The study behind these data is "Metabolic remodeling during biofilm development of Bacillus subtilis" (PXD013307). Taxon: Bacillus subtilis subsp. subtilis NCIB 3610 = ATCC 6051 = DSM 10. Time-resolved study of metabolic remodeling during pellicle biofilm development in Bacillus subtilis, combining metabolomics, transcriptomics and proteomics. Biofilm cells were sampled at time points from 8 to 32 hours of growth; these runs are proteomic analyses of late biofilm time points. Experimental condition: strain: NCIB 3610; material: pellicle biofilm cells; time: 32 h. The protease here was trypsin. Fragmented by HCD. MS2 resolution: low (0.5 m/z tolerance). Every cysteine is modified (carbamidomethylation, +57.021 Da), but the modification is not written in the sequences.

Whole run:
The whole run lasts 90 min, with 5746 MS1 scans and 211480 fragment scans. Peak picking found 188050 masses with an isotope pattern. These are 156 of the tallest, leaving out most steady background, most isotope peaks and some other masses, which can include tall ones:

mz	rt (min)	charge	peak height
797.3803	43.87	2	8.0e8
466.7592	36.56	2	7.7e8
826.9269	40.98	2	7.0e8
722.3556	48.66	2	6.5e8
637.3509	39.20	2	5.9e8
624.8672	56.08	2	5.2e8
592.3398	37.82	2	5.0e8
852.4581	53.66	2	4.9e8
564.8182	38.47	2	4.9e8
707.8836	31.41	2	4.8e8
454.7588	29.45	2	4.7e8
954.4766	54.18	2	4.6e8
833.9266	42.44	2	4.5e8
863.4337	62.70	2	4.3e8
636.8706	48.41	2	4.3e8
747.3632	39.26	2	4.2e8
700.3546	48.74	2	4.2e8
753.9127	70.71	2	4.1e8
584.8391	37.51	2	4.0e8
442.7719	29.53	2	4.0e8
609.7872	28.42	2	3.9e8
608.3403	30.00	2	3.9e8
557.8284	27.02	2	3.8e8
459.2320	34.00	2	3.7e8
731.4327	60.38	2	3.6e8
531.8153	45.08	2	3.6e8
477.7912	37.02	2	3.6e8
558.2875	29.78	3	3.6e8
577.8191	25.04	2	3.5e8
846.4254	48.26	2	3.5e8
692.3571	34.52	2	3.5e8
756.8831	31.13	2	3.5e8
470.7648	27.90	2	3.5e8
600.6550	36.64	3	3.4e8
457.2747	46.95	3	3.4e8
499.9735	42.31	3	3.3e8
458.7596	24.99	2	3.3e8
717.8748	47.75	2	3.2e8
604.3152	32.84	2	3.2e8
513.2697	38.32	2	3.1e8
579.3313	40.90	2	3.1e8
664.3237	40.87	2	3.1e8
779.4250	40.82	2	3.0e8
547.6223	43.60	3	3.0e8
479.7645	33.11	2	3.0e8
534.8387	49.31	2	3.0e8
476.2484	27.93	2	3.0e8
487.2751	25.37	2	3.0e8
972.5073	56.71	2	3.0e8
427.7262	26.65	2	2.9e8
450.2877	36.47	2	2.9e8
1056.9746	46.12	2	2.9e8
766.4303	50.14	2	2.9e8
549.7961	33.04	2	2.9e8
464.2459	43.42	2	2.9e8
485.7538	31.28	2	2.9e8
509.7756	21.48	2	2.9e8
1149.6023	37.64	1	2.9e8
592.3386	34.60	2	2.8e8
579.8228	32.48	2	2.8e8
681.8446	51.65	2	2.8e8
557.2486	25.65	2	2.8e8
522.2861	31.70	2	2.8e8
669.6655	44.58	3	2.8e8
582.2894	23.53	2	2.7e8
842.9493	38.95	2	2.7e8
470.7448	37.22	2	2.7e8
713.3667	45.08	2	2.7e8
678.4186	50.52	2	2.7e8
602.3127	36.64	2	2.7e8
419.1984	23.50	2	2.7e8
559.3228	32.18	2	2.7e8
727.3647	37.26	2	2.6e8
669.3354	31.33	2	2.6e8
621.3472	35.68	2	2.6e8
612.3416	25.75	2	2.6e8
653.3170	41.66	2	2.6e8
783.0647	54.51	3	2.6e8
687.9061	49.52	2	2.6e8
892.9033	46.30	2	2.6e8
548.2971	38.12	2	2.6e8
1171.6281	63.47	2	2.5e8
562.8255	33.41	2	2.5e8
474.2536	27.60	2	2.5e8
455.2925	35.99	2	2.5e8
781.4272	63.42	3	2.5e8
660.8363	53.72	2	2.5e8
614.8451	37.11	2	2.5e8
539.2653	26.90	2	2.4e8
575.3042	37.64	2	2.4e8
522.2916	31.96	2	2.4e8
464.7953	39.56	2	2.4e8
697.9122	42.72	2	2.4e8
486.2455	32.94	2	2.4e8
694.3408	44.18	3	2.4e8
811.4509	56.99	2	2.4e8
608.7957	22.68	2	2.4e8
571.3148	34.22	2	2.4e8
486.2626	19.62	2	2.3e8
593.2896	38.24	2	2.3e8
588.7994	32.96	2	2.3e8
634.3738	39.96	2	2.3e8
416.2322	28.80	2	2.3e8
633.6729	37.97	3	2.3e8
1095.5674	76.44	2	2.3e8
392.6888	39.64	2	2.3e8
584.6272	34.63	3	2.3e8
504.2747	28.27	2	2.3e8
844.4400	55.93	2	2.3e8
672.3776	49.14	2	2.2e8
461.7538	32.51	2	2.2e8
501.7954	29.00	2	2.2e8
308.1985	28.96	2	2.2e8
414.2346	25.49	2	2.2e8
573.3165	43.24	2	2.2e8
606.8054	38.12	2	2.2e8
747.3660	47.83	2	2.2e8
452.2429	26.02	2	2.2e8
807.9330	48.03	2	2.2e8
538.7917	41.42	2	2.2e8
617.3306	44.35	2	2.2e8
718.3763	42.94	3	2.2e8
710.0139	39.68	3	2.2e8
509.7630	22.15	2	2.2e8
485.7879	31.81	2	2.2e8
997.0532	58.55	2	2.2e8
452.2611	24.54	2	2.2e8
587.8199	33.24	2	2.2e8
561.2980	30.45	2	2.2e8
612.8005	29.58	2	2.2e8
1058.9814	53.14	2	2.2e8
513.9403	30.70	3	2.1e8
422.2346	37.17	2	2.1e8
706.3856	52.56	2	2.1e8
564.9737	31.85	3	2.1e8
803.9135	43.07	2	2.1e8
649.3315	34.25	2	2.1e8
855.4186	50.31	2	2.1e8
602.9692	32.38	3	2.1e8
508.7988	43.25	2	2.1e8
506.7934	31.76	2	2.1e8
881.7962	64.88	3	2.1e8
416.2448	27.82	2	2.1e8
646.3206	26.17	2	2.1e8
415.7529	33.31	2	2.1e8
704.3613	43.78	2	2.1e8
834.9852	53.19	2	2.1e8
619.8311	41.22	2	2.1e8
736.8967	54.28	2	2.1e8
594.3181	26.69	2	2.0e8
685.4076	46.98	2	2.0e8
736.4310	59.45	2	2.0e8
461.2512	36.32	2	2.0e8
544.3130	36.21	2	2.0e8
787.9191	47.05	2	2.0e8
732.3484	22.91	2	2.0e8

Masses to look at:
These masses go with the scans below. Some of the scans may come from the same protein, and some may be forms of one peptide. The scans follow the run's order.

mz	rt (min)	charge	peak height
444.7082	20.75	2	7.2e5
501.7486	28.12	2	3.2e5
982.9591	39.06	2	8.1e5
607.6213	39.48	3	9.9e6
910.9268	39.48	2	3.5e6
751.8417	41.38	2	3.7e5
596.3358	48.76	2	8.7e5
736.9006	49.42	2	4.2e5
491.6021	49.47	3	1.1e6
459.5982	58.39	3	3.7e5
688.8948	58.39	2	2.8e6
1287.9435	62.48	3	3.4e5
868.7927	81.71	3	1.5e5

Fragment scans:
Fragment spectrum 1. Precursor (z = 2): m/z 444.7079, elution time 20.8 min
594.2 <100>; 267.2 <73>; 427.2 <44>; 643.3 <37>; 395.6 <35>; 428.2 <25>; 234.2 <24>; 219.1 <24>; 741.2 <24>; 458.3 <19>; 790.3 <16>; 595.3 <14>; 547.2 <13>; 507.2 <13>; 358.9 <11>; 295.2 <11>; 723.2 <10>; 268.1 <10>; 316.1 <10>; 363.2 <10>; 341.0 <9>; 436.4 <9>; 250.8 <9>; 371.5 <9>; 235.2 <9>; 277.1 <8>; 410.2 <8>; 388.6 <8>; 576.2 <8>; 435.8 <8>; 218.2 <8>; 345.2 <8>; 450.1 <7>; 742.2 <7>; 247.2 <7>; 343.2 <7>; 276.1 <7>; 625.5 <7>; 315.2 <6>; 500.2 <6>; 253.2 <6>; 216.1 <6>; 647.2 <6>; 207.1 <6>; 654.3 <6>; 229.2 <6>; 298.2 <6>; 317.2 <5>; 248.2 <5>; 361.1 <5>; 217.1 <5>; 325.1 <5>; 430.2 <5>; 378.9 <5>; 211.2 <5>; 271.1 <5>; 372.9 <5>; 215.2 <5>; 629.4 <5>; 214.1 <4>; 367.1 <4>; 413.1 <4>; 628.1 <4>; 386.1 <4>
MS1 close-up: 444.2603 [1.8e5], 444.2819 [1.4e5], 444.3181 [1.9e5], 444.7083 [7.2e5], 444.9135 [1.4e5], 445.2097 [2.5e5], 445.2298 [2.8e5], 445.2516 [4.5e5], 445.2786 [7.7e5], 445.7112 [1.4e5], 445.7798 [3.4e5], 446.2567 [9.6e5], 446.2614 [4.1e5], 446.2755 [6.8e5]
Best candidate: FFSGSESK
Reliability: 99%
What each peak is: y2 234.2 | y3 363.2 | y4 450.1 | y5 507.2 | y6 594.2 | y7 741.2 | b2 295.2 | y2-18 216.1 | y3-18 345.2 | y6-18 576.2 | y7-18 723.2 | b2-18 277.1 | a2 267.2 | precursor-18(2+) 435.8 | y6 13C 595.3

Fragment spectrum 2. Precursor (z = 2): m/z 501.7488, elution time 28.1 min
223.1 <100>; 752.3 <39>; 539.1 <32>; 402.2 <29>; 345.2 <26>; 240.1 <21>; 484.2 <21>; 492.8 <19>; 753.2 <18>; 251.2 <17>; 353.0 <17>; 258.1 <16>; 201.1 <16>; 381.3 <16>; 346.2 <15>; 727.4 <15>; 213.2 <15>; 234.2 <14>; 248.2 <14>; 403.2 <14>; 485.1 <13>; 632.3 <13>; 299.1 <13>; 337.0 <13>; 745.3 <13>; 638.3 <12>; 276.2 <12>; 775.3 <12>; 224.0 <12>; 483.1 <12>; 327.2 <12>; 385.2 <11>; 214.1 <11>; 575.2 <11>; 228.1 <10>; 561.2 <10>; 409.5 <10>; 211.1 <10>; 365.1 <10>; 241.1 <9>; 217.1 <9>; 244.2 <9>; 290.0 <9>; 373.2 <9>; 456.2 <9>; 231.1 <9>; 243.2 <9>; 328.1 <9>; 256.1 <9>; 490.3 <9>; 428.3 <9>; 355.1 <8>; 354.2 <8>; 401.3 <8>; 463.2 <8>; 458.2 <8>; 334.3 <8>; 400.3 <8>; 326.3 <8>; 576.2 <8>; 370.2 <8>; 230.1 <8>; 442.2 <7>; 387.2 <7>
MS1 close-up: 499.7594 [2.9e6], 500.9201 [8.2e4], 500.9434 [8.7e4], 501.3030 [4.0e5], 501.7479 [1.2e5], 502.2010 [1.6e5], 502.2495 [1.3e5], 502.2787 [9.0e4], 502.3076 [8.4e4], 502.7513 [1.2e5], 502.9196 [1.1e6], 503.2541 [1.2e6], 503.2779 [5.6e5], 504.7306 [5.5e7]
Best candidate: SYNVSAFSK
Reliability: 99%
What each peak is: y2 234.2 | y3 381.3 | y5 539.1 | y6 638.3 | y7 752.3 | y8(2+) 458.2 | b2 251.2 | a2 223.1 | precursor-18(2+) 492.8 | y7 13C 753.2

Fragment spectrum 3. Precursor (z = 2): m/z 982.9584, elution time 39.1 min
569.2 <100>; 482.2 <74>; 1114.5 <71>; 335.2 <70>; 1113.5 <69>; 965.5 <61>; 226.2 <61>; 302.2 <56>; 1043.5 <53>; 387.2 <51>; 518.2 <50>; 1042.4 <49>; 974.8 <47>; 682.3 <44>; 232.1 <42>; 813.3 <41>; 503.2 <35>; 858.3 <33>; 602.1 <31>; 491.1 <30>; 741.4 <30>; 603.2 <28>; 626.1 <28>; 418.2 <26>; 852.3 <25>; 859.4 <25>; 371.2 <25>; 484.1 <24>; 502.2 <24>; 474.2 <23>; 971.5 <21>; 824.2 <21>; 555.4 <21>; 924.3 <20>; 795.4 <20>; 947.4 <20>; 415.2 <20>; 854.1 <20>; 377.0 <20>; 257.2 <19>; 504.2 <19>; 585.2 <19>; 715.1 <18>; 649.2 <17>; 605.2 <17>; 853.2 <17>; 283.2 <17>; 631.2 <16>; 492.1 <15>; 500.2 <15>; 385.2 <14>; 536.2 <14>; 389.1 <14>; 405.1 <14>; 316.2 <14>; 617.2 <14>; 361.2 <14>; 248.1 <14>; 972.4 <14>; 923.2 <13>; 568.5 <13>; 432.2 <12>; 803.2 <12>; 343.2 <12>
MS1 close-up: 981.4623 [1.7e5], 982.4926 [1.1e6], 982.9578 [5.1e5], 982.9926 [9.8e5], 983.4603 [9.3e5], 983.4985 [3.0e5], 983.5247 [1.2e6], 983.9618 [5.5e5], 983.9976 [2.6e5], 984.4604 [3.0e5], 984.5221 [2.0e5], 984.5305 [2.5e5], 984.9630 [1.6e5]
Best candidate: not identified

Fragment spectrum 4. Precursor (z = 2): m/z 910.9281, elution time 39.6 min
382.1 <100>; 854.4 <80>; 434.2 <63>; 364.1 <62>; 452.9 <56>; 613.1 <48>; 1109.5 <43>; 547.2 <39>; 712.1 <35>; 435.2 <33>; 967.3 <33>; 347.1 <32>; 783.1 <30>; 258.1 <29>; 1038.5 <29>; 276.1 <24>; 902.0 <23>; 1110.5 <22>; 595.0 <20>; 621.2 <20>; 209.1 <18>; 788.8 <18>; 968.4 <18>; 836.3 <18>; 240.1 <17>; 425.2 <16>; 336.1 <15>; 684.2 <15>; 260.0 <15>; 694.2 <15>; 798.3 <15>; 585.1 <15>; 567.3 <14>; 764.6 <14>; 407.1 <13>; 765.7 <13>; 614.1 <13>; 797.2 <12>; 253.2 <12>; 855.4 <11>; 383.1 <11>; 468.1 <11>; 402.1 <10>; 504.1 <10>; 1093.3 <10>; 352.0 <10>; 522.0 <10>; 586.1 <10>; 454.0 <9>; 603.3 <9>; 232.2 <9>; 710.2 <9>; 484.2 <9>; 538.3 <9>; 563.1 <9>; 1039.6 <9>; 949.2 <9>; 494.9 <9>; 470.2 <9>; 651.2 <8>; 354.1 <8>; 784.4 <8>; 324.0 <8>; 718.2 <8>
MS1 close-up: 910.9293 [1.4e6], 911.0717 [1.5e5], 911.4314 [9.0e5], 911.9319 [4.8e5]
Best candidate: EDHACVAALGSYLSAEK
Reliability: 99%
What each peak is: y2 276.1 | y3 347.1 | y4 434.2 | y5 547.2 | y6 710.2 | y7 797.2 | y8 854.4 | y10 1038.5 | y11 1109.5 | y15(2+) 788.8 | b3 382.1 | b4 452.9 | b5 613.1 | b6 712.1 | b7 783.1 | y2-18 258.1 | b3-18 364.1 | b5-18 595.0 | b9-18 949.2 | b11-18 1093.3 | a3 354.1 | a4 425.2 | a5 585.1 | a6 684.2 | y9(2+) or b9(2+) 484.2 | b6-18 or b13(2+) 694.2 | b8-18 or y8-18 836.3 | y9 or b9 967.3 | precursor-18(2+) 902.0 | b3 13C 383.1 | b4 13C 454.0 | b5 13C 614.1 | y8 13C 855.4 | y10 13C 1039.6 | y11 13C 1110.5

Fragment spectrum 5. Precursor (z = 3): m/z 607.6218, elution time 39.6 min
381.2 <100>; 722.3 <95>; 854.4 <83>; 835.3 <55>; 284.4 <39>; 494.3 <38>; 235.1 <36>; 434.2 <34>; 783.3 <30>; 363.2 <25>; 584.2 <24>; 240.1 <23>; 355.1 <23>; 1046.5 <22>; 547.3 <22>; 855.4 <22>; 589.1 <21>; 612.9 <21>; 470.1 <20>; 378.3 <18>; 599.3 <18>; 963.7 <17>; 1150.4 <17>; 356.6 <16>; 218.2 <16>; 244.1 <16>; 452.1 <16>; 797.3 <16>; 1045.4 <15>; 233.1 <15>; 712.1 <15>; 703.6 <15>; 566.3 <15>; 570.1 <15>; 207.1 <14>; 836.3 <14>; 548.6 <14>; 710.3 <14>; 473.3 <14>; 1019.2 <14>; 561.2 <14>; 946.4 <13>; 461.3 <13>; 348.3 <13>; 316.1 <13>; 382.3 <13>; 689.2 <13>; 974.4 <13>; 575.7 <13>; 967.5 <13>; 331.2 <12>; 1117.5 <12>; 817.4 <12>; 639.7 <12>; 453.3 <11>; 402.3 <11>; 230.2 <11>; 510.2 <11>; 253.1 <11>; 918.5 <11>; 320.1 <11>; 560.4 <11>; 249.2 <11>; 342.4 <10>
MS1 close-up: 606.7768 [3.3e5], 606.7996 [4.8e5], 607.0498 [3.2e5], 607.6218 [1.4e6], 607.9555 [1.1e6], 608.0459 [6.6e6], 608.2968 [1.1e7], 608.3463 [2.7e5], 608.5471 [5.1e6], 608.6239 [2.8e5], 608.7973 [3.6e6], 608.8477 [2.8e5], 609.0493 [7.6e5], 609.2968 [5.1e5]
Same neutral mass as scan 4, in a different charge state and at about the same time. Recurring here: that scan's b7, y4, y5, y6 and y7.
Best candidate: EDHACVAALGSYLSAEK
Reliability: 99%
What each peak is: y4 434.2 | y5 547.3 | y6 710.3 | y7 797.3 | b6(2+) 356.6 | b7 783.3 | y8 or b8 854.4 | y9 or b9 967.5

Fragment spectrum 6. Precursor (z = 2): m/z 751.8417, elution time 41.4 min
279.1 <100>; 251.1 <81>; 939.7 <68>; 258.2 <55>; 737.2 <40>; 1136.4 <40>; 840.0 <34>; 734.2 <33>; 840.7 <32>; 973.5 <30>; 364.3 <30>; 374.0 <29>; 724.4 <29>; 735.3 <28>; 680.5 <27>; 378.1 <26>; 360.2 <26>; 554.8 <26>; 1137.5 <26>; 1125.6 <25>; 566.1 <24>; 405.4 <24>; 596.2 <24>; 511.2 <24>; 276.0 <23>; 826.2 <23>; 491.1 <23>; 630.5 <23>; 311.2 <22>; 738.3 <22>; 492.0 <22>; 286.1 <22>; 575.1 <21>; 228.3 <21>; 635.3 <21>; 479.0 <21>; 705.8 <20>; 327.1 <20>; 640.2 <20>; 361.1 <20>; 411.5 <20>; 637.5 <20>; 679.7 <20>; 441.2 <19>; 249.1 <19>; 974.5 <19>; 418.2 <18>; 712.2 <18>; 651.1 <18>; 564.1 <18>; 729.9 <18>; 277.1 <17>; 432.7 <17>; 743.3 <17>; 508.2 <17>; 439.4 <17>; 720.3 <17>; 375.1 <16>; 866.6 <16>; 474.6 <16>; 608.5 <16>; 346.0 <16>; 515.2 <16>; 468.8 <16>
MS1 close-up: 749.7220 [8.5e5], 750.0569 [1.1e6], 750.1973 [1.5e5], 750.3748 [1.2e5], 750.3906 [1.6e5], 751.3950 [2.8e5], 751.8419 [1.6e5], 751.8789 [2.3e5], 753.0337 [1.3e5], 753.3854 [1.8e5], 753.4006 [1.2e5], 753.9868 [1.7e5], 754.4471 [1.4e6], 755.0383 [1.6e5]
Best candidate: DYVWVCGGGFQSK
Reliability: 99%
What each peak is: y7 680.5 | y8 840.7 | y9 939.7 | y10 1125.6 | b2 279.1 | b3 378.1 | b3-18 360.2 | a2 251.1 | a5 635.3

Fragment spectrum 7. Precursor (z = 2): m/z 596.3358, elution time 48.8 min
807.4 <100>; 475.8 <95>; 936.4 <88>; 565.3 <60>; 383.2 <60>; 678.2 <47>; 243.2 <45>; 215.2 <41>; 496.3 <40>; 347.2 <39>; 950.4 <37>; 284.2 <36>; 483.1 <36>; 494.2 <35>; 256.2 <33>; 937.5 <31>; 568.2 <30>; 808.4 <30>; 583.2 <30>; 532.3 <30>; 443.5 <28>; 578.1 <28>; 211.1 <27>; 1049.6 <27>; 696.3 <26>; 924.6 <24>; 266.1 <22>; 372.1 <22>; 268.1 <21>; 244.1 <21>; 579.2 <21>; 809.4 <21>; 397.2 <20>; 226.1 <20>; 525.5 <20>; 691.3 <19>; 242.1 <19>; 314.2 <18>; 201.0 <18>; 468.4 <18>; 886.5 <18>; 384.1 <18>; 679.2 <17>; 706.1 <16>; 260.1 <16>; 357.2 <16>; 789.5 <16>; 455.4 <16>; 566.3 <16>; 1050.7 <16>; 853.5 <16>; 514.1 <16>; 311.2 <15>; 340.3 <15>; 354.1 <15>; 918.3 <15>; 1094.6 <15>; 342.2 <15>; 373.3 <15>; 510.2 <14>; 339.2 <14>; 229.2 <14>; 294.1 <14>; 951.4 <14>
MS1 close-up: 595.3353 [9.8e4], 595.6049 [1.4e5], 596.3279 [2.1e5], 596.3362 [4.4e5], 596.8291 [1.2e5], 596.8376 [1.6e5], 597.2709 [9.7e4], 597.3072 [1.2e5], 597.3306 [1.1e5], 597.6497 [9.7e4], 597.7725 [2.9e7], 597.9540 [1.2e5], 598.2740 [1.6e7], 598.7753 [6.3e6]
Best candidate: AALEEIAFSIK
Reliability: 99%
What each peak is: y2 260.1 | y3 347.2 | y4 494.2 | y5 565.3 | y6 678.2 | y7 807.4 | y8 936.4 | y9 1049.6 | y9(2+) 525.5 | b3 256.2 | b5 514.1 | y2-18 242.1 | a4 357.2 | y5 13C 566.3 | y6 13C 679.2 | y7 13C 808.4 | y8 13C 937.5 | y9 13C 1050.7

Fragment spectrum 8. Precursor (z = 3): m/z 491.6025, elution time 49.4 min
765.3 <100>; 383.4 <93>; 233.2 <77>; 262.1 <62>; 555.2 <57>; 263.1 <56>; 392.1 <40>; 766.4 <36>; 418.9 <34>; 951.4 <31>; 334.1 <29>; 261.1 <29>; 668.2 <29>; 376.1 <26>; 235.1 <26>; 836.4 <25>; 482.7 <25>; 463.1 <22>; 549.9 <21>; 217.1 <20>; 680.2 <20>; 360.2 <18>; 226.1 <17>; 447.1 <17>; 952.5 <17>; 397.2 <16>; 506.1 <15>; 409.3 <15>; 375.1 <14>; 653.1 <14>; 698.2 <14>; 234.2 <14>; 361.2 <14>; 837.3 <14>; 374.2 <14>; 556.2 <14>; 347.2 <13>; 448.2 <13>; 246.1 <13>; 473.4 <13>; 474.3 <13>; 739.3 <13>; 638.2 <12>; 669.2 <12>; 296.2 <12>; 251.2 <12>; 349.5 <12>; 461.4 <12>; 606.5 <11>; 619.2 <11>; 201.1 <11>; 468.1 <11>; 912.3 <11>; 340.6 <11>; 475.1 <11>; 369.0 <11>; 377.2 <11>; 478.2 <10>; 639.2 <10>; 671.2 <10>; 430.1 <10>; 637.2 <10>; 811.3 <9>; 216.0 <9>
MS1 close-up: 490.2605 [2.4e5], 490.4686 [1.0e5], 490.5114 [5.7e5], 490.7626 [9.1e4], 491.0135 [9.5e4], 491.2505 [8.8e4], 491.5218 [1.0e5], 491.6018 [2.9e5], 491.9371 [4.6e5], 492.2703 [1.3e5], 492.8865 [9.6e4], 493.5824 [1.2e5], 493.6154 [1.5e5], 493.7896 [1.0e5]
Best candidate: GGFLFDAPLSAHLK
Reliability: 99%
What each peak is: y3 397.2 | y4 468.1 | y5 555.2 | y6 668.2 | y7 765.3 | y7(2+) 383.4 | y8 836.4 | y8(2+) 418.9 | y9 951.4 | y10(2+) 549.9 | y11(2+) 606.5 | b3 262.1 | b4 375.1 | b6 637.2 | b6-18 619.2 | y5 13C 556.2 | y6 13C 669.2 | y7 13C 766.4 | y8 13C 837.3 | y9 13C 952.5

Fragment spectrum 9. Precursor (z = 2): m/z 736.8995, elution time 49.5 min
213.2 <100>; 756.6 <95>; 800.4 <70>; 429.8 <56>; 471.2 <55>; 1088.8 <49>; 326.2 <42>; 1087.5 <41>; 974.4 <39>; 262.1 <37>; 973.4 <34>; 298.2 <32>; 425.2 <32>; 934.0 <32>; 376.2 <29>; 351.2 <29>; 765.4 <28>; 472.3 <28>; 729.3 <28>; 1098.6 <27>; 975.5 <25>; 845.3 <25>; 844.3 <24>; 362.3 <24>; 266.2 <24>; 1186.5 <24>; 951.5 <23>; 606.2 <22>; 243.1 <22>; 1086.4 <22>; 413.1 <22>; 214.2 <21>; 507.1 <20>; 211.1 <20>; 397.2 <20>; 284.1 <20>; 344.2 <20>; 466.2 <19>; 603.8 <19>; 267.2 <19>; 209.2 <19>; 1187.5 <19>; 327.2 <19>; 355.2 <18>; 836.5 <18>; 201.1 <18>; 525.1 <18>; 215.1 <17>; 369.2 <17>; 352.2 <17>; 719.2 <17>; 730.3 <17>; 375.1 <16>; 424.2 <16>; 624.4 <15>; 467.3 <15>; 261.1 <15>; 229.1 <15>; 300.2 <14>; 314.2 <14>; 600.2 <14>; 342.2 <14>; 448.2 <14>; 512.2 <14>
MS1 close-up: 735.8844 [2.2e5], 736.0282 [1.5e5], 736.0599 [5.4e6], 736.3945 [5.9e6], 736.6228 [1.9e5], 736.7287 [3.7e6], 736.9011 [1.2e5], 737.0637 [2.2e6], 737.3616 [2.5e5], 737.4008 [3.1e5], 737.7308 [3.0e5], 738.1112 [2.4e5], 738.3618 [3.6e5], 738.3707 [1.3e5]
The same neutral mass as scan 8, at another charge and at about the same time. Shared peaks include that scan's b3, b4, y3, y7, y8 and y9.
Best candidate: GGFLFDAPLSAHLK
Reliability: 90%
What each peak is: y3 397.2 | y7 765.4 | y8 836.5 | y9 951.5 | y10 1098.6 | b3 262.1 | b4 375.1 | y2-17 243.1

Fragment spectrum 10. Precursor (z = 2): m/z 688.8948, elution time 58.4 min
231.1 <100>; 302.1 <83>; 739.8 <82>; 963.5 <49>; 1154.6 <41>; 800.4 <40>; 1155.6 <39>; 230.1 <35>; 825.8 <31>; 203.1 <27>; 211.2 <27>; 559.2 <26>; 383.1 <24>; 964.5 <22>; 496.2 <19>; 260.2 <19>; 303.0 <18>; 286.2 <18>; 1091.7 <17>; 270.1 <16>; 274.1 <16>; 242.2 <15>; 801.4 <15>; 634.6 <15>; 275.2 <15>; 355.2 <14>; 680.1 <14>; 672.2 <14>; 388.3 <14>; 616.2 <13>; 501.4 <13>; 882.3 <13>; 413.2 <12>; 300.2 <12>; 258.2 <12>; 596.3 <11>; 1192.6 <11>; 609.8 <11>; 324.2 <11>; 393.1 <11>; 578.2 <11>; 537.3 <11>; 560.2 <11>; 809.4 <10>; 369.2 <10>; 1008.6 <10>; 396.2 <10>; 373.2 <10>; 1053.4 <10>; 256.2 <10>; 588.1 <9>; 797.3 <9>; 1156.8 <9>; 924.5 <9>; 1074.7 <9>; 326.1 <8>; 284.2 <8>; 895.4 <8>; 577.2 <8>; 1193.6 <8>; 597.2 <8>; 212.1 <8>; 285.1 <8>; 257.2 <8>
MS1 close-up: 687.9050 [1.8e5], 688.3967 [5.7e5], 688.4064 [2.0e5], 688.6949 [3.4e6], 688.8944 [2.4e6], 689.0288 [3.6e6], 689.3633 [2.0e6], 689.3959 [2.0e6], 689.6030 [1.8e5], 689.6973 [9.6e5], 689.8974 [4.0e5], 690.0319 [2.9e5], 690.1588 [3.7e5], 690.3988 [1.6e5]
Best candidate: ALTQYIADLLQK
Reliability: 99%
What each peak is: y3 388.3 | y4 501.4 | y5 616.2 | y7 800.4 | y8 963.5 | y9 1091.7 | y10 1192.6 | b3 286.2 | b5 577.2 | b4-18 396.2 | b5-18 559.2 | a3 258.2 | precursor-18(2+) 680.1 | y7 13C 801.4 | y8 13C 964.5 | y10 13C 1193.6

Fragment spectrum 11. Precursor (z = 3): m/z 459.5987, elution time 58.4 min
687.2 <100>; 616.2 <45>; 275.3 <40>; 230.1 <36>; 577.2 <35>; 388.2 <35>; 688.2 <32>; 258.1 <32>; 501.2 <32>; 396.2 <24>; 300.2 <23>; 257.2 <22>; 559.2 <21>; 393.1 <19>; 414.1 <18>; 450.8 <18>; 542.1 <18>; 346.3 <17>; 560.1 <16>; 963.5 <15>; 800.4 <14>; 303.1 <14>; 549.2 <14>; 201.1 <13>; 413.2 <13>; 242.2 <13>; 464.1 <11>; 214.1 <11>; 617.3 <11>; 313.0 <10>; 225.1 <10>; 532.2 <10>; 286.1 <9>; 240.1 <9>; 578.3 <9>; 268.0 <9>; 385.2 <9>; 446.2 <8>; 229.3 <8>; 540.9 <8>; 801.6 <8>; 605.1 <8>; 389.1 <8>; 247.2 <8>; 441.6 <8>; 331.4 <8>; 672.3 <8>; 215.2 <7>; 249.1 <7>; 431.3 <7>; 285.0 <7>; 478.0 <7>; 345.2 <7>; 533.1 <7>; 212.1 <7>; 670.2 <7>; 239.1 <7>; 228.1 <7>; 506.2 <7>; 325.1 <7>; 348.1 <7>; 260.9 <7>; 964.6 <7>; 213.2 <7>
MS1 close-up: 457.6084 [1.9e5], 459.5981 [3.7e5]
Same neutral mass as scan 10, in a different charge state and at about the same time. Shared peaks include scan 10's b3, b5, y3, y4, y5, y7 and y8.
Best candidate: ALTQYIADLLQK
Reliability: 99%
What each peak is: y2 275.3 | y3 388.2 | y4 501.2 | y5 616.2 | y6 687.2 | y7 800.4 | y8 963.5 | b3 286.1 | b4 414.1 | b5 577.2 | b3-18 268.0 | b4-18 396.2 | b5-18 559.2 | b6-18 672.3 | a3 258.1 | a5 549.2 | y3 13C 389.1 | b5 13C 578.3 | y5 13C 617.3 | y6 13C 688.2 | y7 13C 801.6 | y8 13C 964.6

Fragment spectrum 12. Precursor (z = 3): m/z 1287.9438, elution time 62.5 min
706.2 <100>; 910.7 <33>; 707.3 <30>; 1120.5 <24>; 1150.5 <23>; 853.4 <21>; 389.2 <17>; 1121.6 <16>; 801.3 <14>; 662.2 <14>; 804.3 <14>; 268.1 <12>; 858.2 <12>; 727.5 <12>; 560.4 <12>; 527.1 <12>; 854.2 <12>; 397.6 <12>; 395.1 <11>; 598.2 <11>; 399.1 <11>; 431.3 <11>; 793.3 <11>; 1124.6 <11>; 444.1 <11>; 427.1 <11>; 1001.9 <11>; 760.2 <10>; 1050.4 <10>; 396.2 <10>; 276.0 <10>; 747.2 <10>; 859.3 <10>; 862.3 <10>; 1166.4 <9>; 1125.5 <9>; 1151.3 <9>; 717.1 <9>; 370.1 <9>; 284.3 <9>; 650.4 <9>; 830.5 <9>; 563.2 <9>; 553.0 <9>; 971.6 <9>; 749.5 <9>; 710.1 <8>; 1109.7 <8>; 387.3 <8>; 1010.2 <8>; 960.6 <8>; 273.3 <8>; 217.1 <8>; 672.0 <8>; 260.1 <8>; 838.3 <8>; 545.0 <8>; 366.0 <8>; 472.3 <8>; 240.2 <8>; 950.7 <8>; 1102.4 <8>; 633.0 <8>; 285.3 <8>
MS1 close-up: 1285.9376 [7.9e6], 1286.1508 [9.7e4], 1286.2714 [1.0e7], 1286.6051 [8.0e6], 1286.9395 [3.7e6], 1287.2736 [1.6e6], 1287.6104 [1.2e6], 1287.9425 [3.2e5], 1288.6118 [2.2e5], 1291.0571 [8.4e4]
Best candidate: unassigned

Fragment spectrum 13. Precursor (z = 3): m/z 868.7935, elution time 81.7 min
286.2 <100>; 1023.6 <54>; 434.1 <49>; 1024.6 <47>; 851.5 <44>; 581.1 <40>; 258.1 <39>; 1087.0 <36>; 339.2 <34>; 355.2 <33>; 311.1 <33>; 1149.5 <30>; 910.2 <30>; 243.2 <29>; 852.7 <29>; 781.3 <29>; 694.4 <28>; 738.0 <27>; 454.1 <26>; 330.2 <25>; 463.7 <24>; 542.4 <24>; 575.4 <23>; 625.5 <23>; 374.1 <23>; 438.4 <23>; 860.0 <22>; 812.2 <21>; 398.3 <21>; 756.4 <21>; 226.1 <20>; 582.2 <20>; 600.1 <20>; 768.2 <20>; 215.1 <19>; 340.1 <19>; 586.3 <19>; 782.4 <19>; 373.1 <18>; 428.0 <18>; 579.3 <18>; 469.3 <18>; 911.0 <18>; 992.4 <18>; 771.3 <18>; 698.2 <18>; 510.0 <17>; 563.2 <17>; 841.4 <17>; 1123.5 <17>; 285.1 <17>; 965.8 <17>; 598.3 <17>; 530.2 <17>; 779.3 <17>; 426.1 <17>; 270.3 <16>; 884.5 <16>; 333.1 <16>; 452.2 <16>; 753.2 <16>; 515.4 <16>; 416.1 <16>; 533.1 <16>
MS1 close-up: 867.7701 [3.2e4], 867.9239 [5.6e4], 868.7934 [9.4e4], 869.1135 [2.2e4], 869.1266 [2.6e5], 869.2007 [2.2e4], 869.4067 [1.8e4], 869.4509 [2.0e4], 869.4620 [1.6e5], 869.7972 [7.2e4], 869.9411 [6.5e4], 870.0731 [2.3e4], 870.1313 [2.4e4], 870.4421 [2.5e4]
Best candidate: DGLFPAGIIGEQGINVLESLFTEGK
Reliability: 99%
What each peak is: y3 333.1 | y4 434.1 | y5 581.1 | y6 694.4 | y7 781.3 | y8 910.2 | y9 1023.6 | y14(2+) 768.2 | y21(2+) 1087.0 | b3 286.2 | b5 530.2 | b8 771.3 | b9 884.5 | y5-18 563.2 | b8-18 753.2 | a3 258.1 | y5 13C 582.2 | y7 13C 782.4

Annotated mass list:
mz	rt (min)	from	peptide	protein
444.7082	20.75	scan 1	FFSGSESK	yoaC
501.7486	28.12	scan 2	SYNVSAFSK	ganS
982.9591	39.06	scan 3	unknown	-
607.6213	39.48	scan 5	EDHACVAALGSYLSAEK	yoaC
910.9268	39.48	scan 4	EDHACVAALGSYLSAEK	yoaC
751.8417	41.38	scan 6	DYVWVCGGGFQSK	yoaC
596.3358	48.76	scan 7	AALEEIAFSIK	yoaC
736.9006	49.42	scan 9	GGFLFDAPLSAHLK	yoaC
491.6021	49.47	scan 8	GGFLFDAPLSAHLK	yoaC
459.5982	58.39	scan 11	ALTQYIADLLQK	yoaC
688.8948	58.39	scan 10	ALTQYIADLLQK	yoaC
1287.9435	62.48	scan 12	unknown	-
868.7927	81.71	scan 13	DGLFPAGIIGEQGINVLESLFTEGK	ganS

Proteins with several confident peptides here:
- Scans 1, 4, 5, 6, 7, 8, 9, 10 and 11: 6 peptides of Putative sugar kinase YoaC (yoaC, O34861). These scans cover residues 328-344, 350-363, 370-380, 395-419 and 477-484 of its 487 residues.
- Scans 2 and 13: 2 peptides of Galactooligosaccharide-binding protein (ganS, O07009). These scans cover residues 238-262 and 305-313 of its 421 residues.